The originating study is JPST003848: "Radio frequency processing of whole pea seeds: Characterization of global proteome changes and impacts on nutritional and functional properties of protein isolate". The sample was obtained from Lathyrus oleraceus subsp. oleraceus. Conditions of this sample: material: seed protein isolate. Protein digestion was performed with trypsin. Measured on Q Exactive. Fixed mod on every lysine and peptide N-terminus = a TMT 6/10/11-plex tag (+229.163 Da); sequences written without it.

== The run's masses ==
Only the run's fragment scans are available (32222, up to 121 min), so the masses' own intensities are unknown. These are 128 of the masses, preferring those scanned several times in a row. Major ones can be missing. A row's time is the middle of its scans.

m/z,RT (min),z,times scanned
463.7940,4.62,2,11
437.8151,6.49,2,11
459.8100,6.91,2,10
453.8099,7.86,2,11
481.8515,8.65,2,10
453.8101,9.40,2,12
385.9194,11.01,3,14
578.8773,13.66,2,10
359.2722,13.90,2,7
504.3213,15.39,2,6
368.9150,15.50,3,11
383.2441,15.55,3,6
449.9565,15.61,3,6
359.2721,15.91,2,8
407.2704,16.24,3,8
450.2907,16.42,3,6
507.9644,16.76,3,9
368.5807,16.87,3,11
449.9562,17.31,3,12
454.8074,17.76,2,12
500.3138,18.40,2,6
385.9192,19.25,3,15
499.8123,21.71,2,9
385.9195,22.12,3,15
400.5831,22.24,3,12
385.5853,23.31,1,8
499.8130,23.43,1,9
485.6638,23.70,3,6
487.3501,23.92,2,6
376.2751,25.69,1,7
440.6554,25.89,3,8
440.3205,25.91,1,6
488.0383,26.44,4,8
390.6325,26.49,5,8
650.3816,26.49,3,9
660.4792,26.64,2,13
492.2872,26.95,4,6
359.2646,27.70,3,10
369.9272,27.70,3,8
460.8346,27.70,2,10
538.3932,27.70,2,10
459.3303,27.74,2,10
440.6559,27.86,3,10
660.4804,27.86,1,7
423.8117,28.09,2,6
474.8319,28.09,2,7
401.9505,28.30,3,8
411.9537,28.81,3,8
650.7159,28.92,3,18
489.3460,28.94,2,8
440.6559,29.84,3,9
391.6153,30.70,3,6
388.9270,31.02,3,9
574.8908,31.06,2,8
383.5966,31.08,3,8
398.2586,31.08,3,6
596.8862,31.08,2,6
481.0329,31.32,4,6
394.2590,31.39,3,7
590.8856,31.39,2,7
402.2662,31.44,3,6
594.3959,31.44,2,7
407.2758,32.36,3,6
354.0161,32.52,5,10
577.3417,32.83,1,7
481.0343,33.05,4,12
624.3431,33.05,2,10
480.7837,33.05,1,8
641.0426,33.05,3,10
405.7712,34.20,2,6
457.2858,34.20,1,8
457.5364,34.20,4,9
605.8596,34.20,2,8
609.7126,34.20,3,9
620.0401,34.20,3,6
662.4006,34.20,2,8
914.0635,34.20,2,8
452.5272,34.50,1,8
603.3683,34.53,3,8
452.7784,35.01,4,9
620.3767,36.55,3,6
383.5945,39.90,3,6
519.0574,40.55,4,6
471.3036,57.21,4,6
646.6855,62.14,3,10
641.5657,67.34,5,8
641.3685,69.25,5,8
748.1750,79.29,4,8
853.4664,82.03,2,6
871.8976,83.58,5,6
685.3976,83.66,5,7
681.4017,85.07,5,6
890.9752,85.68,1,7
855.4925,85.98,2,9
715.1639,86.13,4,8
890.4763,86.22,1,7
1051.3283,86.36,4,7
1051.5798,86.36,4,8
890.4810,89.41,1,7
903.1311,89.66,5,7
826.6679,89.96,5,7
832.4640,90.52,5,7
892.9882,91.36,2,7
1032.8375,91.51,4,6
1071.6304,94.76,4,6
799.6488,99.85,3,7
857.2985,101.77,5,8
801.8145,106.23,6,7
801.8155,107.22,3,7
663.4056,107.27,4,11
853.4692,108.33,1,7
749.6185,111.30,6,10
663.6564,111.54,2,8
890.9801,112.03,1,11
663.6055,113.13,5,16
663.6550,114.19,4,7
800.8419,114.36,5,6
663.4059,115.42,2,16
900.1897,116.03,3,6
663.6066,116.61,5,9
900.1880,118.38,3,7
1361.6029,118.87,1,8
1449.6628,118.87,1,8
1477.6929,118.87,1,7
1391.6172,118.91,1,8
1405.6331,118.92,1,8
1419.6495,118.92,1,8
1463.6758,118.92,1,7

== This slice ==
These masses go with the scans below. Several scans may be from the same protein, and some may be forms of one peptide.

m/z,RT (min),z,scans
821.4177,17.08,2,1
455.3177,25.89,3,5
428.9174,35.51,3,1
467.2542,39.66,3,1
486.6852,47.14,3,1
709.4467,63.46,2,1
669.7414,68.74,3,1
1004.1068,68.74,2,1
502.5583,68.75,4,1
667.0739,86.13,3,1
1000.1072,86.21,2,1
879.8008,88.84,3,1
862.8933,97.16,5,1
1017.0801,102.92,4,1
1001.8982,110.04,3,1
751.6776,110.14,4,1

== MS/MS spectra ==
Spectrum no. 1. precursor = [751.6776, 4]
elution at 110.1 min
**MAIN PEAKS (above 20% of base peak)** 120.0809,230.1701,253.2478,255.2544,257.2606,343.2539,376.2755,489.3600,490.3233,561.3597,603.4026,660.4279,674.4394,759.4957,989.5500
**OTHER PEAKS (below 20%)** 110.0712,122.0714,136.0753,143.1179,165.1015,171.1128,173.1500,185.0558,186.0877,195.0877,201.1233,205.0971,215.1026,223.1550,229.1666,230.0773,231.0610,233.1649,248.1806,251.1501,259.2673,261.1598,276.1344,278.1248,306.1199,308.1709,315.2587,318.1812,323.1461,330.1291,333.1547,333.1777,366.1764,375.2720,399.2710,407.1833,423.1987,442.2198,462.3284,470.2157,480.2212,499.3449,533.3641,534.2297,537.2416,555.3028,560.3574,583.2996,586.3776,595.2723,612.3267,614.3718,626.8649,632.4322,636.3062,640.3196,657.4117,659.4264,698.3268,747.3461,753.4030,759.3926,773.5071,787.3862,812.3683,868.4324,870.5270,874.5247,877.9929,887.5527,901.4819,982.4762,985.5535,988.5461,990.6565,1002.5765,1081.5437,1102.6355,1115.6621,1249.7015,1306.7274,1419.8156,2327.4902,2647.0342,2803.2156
Ions assigned:
m/z 376.28: y1 +K
m/z 489.36: y2 +L
m/z 603.40: y3 +N
m/z 674.44: y4 +A
m/z 773.51: y5 +V
m/z 887.55: y6 +N
m/z 1002.58: y7 +D
m/z 1115.66: y8 +I
m/z 626.86: y9++ +H
m/z 877.99: y14++
m/z 343.25: b1 +L
m/z 490.32: b2 +F
m/z 561.36: b3 +A
m/z 660.43: b4 +V
m/z 759.50: b5 +V
m/z 874.52: b6 +D
m/z 989.55: b7 +D
m/z 1102.64: b8 +I
m/z 1249.70: b9 +F
m/z 1306.73: b10 +G
m/z 1419.82: b11 +L
m/z 586.38: y3-NH3
m/z 657.41: y4-NH3
m/z 870.53: y6-NH3
m/z 985.55: y7-NH3
m/z 315.26: a1
m/z 462.33: a2
m/z 533.36: a3
m/z 632.43: a4
m/z 143.12: AV-CO internal
m/z 171.11: AV internal
m/z 186.09: QG internal
m/z 195.09: GH internal
m/z 205.10: FG internal
m/z 215.10: VD internal
m/z 223.16: HI-CO internal
m/z 230.08: DN internal
m/z 231.06: DD internal
m/z 233.16: IF-CO internal
m/z 251.15: HI internal
m/z 261.16: IF internal
m/z 276.13: FQ internal
m/z 308.17: GHI internal
m/z 318.18: FAV internal
m/z 323.15: QGH internal
m/z 330.13: VDD internal
m/z 333.15: FQG internal
m/z 366.18: HID internal
m/z 423.20: GHID internal
m/z 470.22: FQGH internal
m/z 480.22: HIDN internal
m/z 110.07: imm(H)
m/z 120.08: imm(F)
m/z 230.17: whole tag
Possible identities:
1. LFAVVDDIFGLFQGHIDNVANLK	99%
From: DUF3700 domain-containing protein (KIW84_063299, A0A9D5A732)

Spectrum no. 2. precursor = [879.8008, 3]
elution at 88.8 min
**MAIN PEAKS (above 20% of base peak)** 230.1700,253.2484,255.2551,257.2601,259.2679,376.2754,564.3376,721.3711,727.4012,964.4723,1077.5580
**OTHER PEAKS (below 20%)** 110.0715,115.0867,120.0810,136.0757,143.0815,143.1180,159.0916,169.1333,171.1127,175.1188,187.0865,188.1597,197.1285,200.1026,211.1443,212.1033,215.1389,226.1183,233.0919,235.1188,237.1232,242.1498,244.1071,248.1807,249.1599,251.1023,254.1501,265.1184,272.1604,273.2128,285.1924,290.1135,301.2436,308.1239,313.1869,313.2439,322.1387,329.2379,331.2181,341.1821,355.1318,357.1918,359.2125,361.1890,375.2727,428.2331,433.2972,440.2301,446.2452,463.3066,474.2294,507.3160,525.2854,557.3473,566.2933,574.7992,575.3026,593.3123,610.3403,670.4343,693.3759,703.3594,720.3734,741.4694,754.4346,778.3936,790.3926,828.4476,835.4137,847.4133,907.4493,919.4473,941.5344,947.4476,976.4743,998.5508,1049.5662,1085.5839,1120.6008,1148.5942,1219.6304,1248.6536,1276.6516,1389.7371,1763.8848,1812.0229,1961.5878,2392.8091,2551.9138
Ions assigned:
m/z 376.28: y1 +K
m/z 507.32: y2 +M
m/z 564.34: y3 +G
m/z 727.40: y4 +Y
m/z 828.45: y5 +T
m/z 941.53: y6 +L
m/z 998.55: y7 +G
m/z 1085.58: y8 +S
m/z 1248.65: y9 +Y
m/z 359.21: b1 +E
m/z 446.25: b2 +S
m/z 593.31: b3 +F
m/z 721.37: b4 +Q
m/z 907.45: b5 +W
m/z 964.47: b6 +G
m/z 1077.56: b7 +L
m/z 1148.59: b8 +A
m/z 1219.63: b9 +A
m/z 1276.65: b10 +G
m/z 1389.74: b11 +L
m/z 428.23: b2-H2O
m/z 575.30: b3-H2O
m/z 703.36: b4-H2O
m/z 947.45: b6-NH3
m/z 331.22: a1
m/z 693.38: a4
m/z 1049.57: a7
m/z 1120.60: a8
m/z 115.09: AA-CO internal
m/z 143.08: AA internal
m/z 143.12: GL-CO internal
m/z 171.11: GL internal
m/z 197.13: LT-H2O internal
m/z 200.10: AAG internal
m/z 215.14: LT internal
m/z 233.09: YS-H2O internal
m/z 237.12: TY-CO internal
m/z 242.15: GLA internal
m/z 244.11: WG internal
m/z 251.10: YS internal
m/z 254.15: GLT-H2O internal
m/z 265.12: TY internal
m/z 272.16: GLT internal
m/z 290.11: YSG-H2O internal
m/z 308.12: YSG internal
m/z 313.19: GLAA internal
m/z 322.14: TYG internal
m/z 357.19: WGL internal
m/z 120.08: imm(F)
m/z 136.08: imm(Y)
m/z 159.09: imm(W)
m/z 230.17: whole tag
Possible identities:
1. ESFQWGLAAGLYSGLTYGMK	99%
From: Outer envelope pore protein 16-2, chloroplastic (KIW84_040881, A0A9D5AQE3)

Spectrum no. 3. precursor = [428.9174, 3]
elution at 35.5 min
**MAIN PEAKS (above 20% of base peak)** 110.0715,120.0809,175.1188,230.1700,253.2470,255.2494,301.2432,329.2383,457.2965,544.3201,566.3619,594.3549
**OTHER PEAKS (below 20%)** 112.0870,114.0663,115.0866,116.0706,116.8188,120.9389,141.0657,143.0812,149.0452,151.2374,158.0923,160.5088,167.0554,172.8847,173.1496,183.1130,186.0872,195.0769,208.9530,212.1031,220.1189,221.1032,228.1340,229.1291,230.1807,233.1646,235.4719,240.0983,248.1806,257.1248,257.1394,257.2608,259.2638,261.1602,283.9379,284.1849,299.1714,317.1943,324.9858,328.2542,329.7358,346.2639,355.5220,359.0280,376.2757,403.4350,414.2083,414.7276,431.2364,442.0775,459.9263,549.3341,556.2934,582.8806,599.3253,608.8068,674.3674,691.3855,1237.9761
Ions assigned:
m/z 175.12: y1 +R
m/z 317.19: y3 +AA
m/z 431.24: y4 +N
m/z 544.32: y5 +L
m/z 691.39: y6 +F
m/z 414.73: y7++ +H
m/z 329.24: b1 +V
m/z 457.30: b2 +Q
m/z 594.35: b3 +H
m/z 158.09: y1-NH3
m/z 229.13: y2-NH3
m/z 414.21: y4-NH3
m/z 674.37: y6-NH3
m/z 301.24: a1
m/z 566.36: a3
m/z 115.09: AA-CO internal
m/z 143.08: AA internal
m/z 186.09: NA internal
m/z 228.13: LN internal
m/z 233.16: FL-CO internal
m/z 257.12: NAA internal
m/z 261.16: FL internal
m/z 299.17: LNA internal
m/z 110.07: imm(H)
m/z 112.09: imm(R-NH3)
m/z 120.08: imm(F)
m/z 230.17: whole tag
Possible identities:
1. VQHFLNAAR	99%
From: Serine/threonine-protein kinase BSK1-like TPR repeats domain-containing protein (KIW84_030318, A0A9D5AYR8)

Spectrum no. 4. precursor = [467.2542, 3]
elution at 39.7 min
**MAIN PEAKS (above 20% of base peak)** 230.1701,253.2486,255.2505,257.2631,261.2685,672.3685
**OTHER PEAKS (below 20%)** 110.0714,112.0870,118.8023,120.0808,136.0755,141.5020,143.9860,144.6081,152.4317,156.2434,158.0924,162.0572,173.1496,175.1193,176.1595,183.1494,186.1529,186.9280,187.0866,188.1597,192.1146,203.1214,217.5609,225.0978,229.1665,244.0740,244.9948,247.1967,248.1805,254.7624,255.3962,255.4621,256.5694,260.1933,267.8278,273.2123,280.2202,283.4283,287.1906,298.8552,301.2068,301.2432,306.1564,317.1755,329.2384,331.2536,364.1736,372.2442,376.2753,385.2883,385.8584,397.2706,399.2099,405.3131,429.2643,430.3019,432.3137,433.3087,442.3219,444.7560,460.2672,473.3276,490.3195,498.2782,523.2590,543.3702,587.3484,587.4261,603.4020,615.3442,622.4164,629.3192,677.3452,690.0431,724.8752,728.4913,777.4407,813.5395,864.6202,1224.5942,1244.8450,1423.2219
Ions assigned:
m/z 175.12: y1 +R
m/z 399.21: y3 +SH
m/z 498.28: y4 +V
m/z 629.32: y5 +M
m/z 301.21: b1 +A
m/z 372.24: b2 +A
m/z 429.26: b3 +G
m/z 615.34: b4 +W
m/z 672.37: b5 +G
m/z 158.09: y1-NH3
m/z 306.16: y5-H2O++
m/z 273.21: a1
m/z 587.35: a4
m/z 110.07: imm(H)
m/z 112.09: imm(R-NH3)
m/z 230.17: whole tag
Possible identities:
1. AAGWGVMVSHR	90%
From: phosphopyruvate hydratase (KIW84_010695, A0A9D4YKS0)

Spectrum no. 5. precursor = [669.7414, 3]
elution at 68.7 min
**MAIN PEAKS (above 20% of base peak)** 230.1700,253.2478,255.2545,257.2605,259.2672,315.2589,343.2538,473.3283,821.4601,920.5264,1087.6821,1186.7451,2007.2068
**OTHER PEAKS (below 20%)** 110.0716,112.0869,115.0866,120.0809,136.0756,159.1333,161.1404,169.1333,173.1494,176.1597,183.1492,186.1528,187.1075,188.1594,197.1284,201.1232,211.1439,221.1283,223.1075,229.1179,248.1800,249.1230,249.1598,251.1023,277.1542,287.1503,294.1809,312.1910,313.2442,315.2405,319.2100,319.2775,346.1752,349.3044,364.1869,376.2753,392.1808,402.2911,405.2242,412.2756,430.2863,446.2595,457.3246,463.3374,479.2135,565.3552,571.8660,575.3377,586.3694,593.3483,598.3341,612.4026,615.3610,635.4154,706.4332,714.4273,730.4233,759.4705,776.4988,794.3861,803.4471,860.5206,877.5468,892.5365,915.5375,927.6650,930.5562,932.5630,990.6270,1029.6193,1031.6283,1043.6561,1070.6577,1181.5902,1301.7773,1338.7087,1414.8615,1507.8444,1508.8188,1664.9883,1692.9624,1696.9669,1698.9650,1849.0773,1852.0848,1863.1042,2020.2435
Ions assigned:
m/z 376.28: y1 +K
m/z 473.33: y2 +P
m/z 776.50: y4 +FR
m/z 877.55: y5 +T
m/z 990.63: y6 +I
m/z 1087.68: y7 +P
m/z 1186.75: y8 +V
m/z 1301.78: y9 +D
m/z 1414.86: y10 +I
m/z 343.25: b1 +I
m/z 430.29: b2 +S
m/z 593.35: b3 +Y
m/z 706.43: b4 +I
m/z 821.46: b5 +D
m/z 920.53: b6 +V
m/z 612.40: y3-NH3
m/z 759.47: y4-NH3
m/z 860.52: y5-NH3
m/z 1070.66: y7-NH3
m/z 412.28: b2-H2O
m/z 575.34: b3-H2O
m/z 803.45: b5-H2O
m/z 315.26: a1
m/z 402.29: a2
m/z 565.36: a3
m/z 892.54: a6
m/z 2007.21: prec
m/z 169.13: VP-CO internal
m/z 183.15: PI-CO internal
m/z 197.13: VP internal
m/z 201.12: ID-CO internal
m/z 211.14: PI internal
m/z 221.13: TF-CO internal
m/z 223.11: SY-CO internal
m/z 229.12: ID internal
m/z 249.12: TF internal
m/z 249.16: YI-CO internal
m/z 251.10: SY internal
m/z 277.15: YI internal
m/z 294.18: PIT-H2O internal
m/z 312.19: PIT internal
m/z 346.18: SYI-H2O internal
m/z 364.19: SYI internal
m/z 392.18: YID internal
m/z 405.22: TFR internal
m/z 479.21: SYID internal
m/z 615.36: PITFR internal
m/z 112.09: imm(R-NH3)
m/z 120.08: imm(F)
m/z 136.08: imm(Y)
m/z 230.17: whole tag
Possible identities:
1. ISYIDVPITFRPK	99%
From: Water stress and hypersensitive response domain-containing protein (KIW84_020624, A0A9D4Y7M1)

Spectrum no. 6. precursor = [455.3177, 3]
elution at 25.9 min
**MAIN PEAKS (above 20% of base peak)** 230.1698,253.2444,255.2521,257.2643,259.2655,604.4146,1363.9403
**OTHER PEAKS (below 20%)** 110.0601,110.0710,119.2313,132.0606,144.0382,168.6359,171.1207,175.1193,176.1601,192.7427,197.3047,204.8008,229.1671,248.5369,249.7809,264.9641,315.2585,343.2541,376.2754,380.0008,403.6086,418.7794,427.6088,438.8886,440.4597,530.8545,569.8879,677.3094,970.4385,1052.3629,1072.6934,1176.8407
Ions assigned: -
Possible identities: not identified

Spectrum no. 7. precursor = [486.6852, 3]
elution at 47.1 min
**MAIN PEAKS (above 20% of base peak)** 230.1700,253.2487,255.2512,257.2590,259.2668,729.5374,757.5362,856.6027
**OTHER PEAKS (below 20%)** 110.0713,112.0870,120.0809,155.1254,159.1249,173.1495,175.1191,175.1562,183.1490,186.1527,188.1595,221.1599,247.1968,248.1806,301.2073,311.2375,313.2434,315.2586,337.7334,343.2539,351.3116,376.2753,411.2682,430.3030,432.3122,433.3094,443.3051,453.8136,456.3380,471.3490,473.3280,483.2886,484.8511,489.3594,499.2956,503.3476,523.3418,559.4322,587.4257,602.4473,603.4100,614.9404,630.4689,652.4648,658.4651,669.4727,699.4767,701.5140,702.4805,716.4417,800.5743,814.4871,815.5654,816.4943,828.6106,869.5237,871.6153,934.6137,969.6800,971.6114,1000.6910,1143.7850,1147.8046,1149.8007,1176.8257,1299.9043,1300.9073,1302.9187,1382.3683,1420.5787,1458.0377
Ions assigned:
m/z 376.28: y1 +K
m/z 489.36: y2 +L
m/z 602.45: y3 +I
m/z 701.51: y4 +V
m/z 800.57: y5 +V
m/z 871.62: y6 +A
m/z 587.43: b1 +K
m/z 658.47: b2 +A
m/z 757.54: b3 +V
m/z 856.60: b4 +V
m/z 969.68: b5 +I
m/z 471.35: y2-H2O
m/z 559.43: a1
m/z 630.47: a2
m/z 729.54: a3
m/z 828.61: a4
m/z 1458.04: prec
m/z 230.17: whole tag
Possible identities:
1. KAVVILK	99%
From: Protein FATTY ACID EXPORT 3, chloroplastic (KIW84_033921, A0A9D4XY60)

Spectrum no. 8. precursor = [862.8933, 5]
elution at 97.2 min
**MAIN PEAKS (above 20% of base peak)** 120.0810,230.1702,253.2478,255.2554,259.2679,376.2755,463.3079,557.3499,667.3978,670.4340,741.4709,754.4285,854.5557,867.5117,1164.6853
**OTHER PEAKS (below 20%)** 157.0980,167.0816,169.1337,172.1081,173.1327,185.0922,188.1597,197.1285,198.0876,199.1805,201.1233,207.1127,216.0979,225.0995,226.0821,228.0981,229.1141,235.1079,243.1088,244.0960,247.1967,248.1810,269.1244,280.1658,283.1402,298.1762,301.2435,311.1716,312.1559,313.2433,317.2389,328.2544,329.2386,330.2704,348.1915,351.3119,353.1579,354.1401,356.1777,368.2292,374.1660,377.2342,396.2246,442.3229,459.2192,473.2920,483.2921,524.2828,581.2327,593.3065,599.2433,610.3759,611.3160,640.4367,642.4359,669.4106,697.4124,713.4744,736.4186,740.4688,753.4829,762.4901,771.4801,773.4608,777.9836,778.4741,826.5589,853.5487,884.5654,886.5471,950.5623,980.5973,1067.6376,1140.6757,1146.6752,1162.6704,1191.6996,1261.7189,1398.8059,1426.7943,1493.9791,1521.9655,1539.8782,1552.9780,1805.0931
Ions assigned: -
Possible identities: no reliable match
Part of the spectrum fits: VLDLTIPVNKPGQLQSFLLSGTQNQPSLLSGFSK/5 at m/z 863.70, with y1 376.28, b2 442.32, y2 463.31, b3 557.35, y3 610.38, y4 667.40, b4 670.43, y5 754.43, b5 771.48, y6 867.51, b6 884.57, y7 980.60, y9 1164.69

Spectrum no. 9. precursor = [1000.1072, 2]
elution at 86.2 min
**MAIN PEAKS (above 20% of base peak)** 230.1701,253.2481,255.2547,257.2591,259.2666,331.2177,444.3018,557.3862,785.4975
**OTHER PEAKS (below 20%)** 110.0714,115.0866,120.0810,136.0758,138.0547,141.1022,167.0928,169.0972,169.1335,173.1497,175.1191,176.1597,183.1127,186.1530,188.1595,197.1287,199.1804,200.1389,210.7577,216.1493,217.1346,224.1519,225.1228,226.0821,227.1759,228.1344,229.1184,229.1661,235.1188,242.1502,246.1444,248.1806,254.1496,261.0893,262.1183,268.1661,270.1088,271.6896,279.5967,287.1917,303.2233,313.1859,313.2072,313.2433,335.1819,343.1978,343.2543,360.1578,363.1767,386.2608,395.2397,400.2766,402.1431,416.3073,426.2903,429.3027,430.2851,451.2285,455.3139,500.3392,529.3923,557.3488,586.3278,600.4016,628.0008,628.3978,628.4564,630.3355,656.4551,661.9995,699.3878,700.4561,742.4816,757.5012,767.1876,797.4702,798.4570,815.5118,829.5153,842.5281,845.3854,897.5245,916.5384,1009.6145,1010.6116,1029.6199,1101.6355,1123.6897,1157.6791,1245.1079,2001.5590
Ions assigned:
m/z 246.14: y2 +QV
m/z 343.20: y3 +P
m/z 700.46: y4 +K
m/z 842.53: y6 +AA
m/z 331.22: b1 +T
m/z 444.30: b2 +L
m/z 557.39: b3 +I
m/z 656.46: b4 +V
m/z 785.50: b5 +E
m/z 916.54: b6 +M
m/z 1029.62: b7 +L
m/z 1157.68: b8 +Q
m/z 228.13: y2-H2O
m/z 229.12: y2-NH3
m/z 426.29: b2-H2O
m/z 303.22: a1
m/z 416.31: a2
m/z 529.39: a3
m/z 628.46: a4
m/z 757.50: a5
m/z 313.19: LQA internal
m/z 360.16: VEM internal
m/z 500.34: AAK internal
m/z 628.40: QAAK internal
m/z 230.17: whole tag
Possible identities:
1. TLIVEMLQAAKPQV	99%
From: DUF2470 domain-containing protein (KIW84_032982, A0A9D5AXE0)

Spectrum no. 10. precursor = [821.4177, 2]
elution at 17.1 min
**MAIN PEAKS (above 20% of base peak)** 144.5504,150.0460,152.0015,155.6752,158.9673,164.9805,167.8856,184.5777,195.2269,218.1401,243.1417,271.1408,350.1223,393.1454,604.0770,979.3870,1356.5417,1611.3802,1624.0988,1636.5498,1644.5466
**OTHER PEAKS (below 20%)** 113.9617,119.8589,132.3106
Ions assigned: -
Possible identities: unassigned

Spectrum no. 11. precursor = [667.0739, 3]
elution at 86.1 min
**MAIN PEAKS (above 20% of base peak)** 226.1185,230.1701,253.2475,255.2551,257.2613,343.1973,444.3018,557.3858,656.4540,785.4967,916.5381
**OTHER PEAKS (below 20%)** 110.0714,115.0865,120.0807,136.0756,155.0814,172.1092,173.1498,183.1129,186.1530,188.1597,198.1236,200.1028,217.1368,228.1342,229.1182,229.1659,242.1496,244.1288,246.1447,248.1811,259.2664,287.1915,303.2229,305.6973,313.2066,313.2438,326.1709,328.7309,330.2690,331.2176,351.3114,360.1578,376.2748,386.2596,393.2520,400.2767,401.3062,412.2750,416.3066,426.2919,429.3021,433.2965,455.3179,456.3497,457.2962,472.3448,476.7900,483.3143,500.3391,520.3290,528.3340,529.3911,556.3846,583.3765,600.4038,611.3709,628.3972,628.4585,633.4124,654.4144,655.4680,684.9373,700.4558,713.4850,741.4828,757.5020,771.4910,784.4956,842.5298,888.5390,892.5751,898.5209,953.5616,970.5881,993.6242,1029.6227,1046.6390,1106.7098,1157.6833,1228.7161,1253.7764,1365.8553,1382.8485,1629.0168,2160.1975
Same neutral mass as scan 9, in a different charge state and at about the same time. The peaks in common include scan 9's b5, b6, b7, b8, y2, y3, y4 and y6.
Ions assigned:
m/z 246.14: y2 +QV
m/z 343.20: y3 +P
m/z 700.46: y4 +K
m/z 771.49: y5 +A
m/z 842.53: y6 +A
m/z 970.59: y7 +Q
m/z 331.22: b1 +T
m/z 444.30: b2 +L
m/z 557.39: b3 +I
m/z 656.45: b4 +V
m/z 785.50: b5 +E
m/z 916.54: b6 +M
m/z 1029.62: b7 +L
m/z 1157.68: b8 +Q
m/z 1228.72: b9 +A
m/z 228.13: y2-H2O
m/z 229.12: y2-NH3
m/z 326.17: y3-NH3
m/z 953.56: y7-NH3
m/z 426.29: b2-H2O
m/z 898.52: b6-H2O
m/z 303.22: a1
m/z 416.31: a2
m/z 529.39: a3
m/z 628.46: a4
m/z 757.50: a5
m/z 888.54: a6
m/z 172.11: QA-CO internal
m/z 198.12: PQ-CO internal
m/z 200.10: QA internal
m/z 226.12: PQ internal
m/z 242.15: LQ internal
m/z 360.16: VEM internal
m/z 401.31: AK-CO internal
m/z 429.30: AK internal
m/z 455.32: KP internal
m/z 500.34: AAK internal
m/z 583.38: KPQ internal
m/z 628.40: QAAK internal
m/z 654.41: AKPQ internal
m/z 230.17: whole tag
Possible identities:
1. TLIVEMLQAAKPQV	99%
From: DUF2470 domain-containing protein (KIW84_032982, A0A9D5AXE0)

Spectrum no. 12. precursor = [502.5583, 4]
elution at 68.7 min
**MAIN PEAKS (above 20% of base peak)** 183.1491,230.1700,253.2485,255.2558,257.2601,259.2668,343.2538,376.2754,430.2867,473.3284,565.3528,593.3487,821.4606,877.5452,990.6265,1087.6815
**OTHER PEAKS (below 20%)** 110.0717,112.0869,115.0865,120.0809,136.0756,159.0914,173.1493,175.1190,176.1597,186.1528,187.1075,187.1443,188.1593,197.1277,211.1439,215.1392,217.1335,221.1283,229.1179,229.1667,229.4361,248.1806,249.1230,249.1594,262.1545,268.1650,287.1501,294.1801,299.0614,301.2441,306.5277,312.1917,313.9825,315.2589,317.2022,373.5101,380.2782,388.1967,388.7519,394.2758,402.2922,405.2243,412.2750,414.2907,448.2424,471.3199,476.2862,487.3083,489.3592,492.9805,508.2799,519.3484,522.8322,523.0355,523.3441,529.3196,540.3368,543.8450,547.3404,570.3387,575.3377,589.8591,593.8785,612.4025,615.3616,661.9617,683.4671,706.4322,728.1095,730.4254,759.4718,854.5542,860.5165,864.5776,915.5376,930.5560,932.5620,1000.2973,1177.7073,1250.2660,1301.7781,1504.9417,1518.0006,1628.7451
The same neutral mass as scan 5, at another charge and at about the same time. Shared peaks include that scan's b4, b5, y1, y2, y5, y6, y7 and y9.
Ions assigned:
m/z 376.28: y1 +K
m/z 473.33: y2 +P
m/z 388.75: y4++ +FR
m/z 877.55: y5 +T
m/z 990.63: y6 +I
m/z 1087.68: y7 +P
m/z 593.88: y8++ +V
m/z 1301.78: y9 +D
m/z 343.25: b1 +I
m/z 430.29: b2 +S
m/z 593.35: b3 +Y
m/z 706.43: b4 +I
m/z 821.46: b5 +D
m/z 612.40: y3-NH3
m/z 759.47: y4-NH3
m/z 860.52: y5-NH3
m/z 487.31: y6-NH3++
m/z 412.28: b2-H2O
m/z 575.34: b3-H2O
m/z 315.26: a1
m/z 402.29: a2
m/z 565.35: a3
m/z 183.15: PI-CO internal
m/z 187.14: IT-CO internal
m/z 197.13: VP internal
m/z 211.14: PI internal
m/z 215.14: IT internal
m/z 221.13: TF-CO internal
m/z 229.12: ID internal
m/z 249.12: TF internal
m/z 294.18: PIT-H2O internal
m/z 312.19: PIT internal
m/z 405.22: TFR internal
m/z 615.36: PITFR internal
m/z 112.09: imm(R-NH3)
m/z 120.08: imm(F)
m/z 136.08: imm(Y)
m/z 230.17: whole tag
Possible identities:
1. ISYIDVPITFRPK	99%
From: Water stress and hypersensitive response domain-containing protein (KIW84_020624, A0A9D4Y7M1)

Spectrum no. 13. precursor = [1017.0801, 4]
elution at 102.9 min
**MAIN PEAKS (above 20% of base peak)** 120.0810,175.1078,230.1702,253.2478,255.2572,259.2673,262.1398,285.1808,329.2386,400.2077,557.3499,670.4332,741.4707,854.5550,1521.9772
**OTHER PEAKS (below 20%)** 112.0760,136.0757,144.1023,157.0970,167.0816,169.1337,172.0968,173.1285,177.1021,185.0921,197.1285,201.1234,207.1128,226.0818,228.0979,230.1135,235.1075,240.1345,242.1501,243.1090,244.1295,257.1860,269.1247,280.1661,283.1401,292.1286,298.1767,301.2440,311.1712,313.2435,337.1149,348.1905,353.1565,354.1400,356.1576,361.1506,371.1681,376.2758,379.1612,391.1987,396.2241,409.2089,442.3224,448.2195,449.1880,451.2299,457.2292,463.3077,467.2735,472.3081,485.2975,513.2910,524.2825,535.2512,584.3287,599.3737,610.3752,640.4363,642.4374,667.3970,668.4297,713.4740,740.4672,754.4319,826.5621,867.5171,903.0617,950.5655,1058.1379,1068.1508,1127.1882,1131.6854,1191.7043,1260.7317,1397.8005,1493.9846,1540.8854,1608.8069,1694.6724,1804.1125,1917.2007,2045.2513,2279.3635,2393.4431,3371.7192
Ions assigned: -
Possible identities: not identified

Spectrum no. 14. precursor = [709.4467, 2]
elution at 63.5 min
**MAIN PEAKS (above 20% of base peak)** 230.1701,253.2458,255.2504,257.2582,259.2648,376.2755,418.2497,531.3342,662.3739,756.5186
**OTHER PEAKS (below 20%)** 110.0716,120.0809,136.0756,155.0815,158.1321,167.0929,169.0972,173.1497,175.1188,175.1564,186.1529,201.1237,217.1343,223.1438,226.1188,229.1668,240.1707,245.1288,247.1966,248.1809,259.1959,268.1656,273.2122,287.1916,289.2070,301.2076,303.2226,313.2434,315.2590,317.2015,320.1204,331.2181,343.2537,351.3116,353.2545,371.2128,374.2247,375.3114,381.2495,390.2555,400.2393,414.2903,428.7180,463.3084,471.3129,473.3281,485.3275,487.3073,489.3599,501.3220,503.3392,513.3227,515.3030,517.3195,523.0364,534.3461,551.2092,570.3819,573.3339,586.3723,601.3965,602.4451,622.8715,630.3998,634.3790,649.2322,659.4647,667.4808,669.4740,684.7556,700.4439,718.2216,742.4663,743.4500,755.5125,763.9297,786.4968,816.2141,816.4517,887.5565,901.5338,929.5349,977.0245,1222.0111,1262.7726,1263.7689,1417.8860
Ions assigned:
m/z 376.28: y1 +K
m/z 489.36: y2 +L
m/z 602.45: y3 +I
m/z 659.46: y4 +G
m/z 756.52: y5 +P
m/z 887.56: y6 +M
m/z 331.22: b1 +T
m/z 418.25: b2 +S
m/z 531.33: b3 +L
m/z 662.37: b4 +M
m/z 816.45: b6 +PG
m/z 929.53: b7 +I
m/z 400.24: b2-H2O
m/z 513.32: b3-H2O
m/z 303.22: a1
m/z 390.26: a2
m/z 503.34: a3
m/z 634.38: a4
m/z 901.53: a7
m/z 700.44: prec-H2O++
m/z 1417.89: prec
m/z 268.17: PGI internal
m/z 381.25: PGIL internal
m/z 230.17: whole tag
Possible identities:
1. TSLMPGILK	99%
From: phenylalanine--tRNA ligase (KIW84_041513, A0A9D4X9V9)

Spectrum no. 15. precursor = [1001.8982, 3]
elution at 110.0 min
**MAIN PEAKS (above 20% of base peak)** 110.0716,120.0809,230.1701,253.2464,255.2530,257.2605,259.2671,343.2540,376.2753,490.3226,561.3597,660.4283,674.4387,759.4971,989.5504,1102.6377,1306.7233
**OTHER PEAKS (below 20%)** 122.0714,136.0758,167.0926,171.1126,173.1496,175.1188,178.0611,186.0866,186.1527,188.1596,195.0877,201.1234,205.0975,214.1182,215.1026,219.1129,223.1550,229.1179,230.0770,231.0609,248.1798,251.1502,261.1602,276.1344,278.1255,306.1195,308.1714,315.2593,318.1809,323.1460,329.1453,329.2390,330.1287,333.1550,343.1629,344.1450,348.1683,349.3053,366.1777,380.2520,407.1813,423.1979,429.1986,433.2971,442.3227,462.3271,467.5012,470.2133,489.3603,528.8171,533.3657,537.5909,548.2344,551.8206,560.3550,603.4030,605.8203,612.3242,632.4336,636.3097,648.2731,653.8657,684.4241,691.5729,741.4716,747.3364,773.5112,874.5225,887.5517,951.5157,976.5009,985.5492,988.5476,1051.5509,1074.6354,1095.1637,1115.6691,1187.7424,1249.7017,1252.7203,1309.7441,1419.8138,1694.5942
Same neutral mass as scan 1, at another charge and at about the same time. Recurring here: that scan's b11, y1, y2, y3, y4, y5, y6 and y8.
Ions assigned:
m/z 376.28: y1 +K
m/z 489.36: y2 +L
m/z 603.40: y3 +N
m/z 674.44: y4 +A
m/z 773.51: y5 +V
m/z 887.55: y6 +N
m/z 1115.67: y8 +ID
m/z 1252.72: y9 +H
m/z 1309.74: y10 +G
m/z 343.25: b1 +L
m/z 490.32: b2 +F
m/z 561.36: b3 +A
m/z 660.43: b4 +V
m/z 759.50: b5 +V
m/z 874.52: b6 +D
m/z 989.55: b7 +D
m/z 1102.64: b8 +I
m/z 1249.70: b9 +F
m/z 1306.72: b10 +G
m/z 1419.81: b11 +L
m/z 985.55: y7-NH3
m/z 315.26: a1
m/z 462.33: a2
m/z 533.37: a3
m/z 632.43: a4
m/z 1074.64: a8
m/z 167.09: GH-CO internal
m/z 171.11: AV internal
m/z 186.09: QG internal
m/z 195.09: GH internal
m/z 201.12: DI-CO internal
m/z 205.10: FG internal
m/z 214.12: NV internal
m/z 215.10: VD internal
m/z 219.11: FA internal
m/z 223.16: HI-CO internal
m/z 229.12: DI internal
m/z 230.08: DN internal
m/z 231.06: DD internal
m/z 251.15: HI internal
m/z 261.16: IF internal
m/z 276.13: FQ internal
m/z 308.17: GHI internal
m/z 318.18: FAV internal
m/z 323.15: QGH internal
m/z 329.15: DNV internal
m/z 330.13: VDD internal
m/z 333.16: FQG internal
m/z 343.16: IDN internal
m/z 344.15: DDI internal
m/z 366.18: HID internal
m/z 423.20: GHID internal
m/z 429.20: VVDD internal
m/z 470.21: FQGH internal
m/z 110.07: imm(H)
m/z 120.08: imm(F)
m/z 230.17: whole tag
Possible identities:
1. LFAVVDDIFGLFQGHIDNVANLK	99%
From: DUF3700 domain-containing protein (KIW84_063299, A0A9D5A732)

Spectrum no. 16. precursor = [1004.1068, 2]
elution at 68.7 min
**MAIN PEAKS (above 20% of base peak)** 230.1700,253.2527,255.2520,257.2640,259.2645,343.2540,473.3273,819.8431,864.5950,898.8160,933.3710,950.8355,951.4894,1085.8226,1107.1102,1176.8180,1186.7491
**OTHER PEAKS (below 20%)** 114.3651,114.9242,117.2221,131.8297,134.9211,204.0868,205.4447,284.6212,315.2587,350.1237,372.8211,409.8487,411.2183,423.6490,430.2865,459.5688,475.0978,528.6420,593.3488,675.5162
Same neutral mass as scan 5, in a different charge state and at about the same time. The peaks in common include scan 5's b1, b2, b3, y2 and y8.
Ions assigned:
m/z 473.33: y2 +PK
m/z 1186.75: y8
m/z 343.25: b1 +I
m/z 430.29: b2 +S
m/z 593.35: b3 +Y
m/z 315.26: a1
m/z 230.17: whole tag
Possible identities:
1. ISYIDVPITFRPK	90%
From: Water stress and hypersensitive response domain-containing protein (KIW84_020624, A0A9D4Y7M1)

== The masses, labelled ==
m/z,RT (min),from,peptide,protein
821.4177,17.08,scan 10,unlabelled,-
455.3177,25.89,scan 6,unlabelled,-
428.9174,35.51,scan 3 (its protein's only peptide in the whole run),VQHFLNAAR,Serine/threonine-protein kinase BSK1-like TPR repeats domain-containing protein (A0A9D5AYR8) (rests on one peptide)
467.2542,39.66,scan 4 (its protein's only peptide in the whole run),AAGWGVMVSHR,phosphopyruvate hydratase (A0A9D4YKS0) (rests on one peptide)
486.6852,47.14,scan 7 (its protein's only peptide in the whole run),KAVVILK,"Protein FATTY ACID EXPORT 3, chloroplastic (A0A9D4XY60) (rests on one peptide)"
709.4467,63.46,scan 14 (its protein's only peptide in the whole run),TSLMPGILK,phenylalanine--tRNA ligase (A0A9D4X9V9) (rests on one peptide)
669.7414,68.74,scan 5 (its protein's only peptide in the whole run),ISYIDVPITFRPK,Water stress and hypersensitive response domain-containing protein (A0A9D4Y7M1) (rests on one peptide)
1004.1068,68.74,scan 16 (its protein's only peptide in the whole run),ISYIDVPITFRPK,Water stress and hypersensitive response domain-containing protein (A0A9D4Y7M1) (rests on one peptide)
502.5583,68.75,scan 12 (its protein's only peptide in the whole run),ISYIDVPITFRPK,Water stress and hypersensitive response domain-containing protein (A0A9D4Y7M1) (rests on one peptide)
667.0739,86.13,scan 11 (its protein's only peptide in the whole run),TLIVEMLQAAKPQV,DUF2470 domain-containing protein (A0A9D5AXE0) (rests on one peptide)
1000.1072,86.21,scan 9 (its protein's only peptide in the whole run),TLIVEMLQAAKPQV,DUF2470 domain-containing protein (A0A9D5AXE0) (rests on one peptide)
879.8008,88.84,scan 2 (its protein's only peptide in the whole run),ESFQWGLAAGLYSGLTYGMK,"Outer envelope pore protein 16-2, chloroplastic (A0A9D5AQE3) (rests on one peptide)"
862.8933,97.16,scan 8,unlabelled,-
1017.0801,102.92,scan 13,unlabelled,-
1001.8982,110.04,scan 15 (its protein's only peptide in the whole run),LFAVVDDIFGLFQGHIDNVANLK,DUF3700 domain-containing protein (A0A9D5A732) (rests on one peptide)
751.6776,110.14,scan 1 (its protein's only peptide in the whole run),LFAVVDDIFGLFQGHIDNVANLK,DUF3700 domain-containing protein (A0A9D5A732) (rests on one peptide)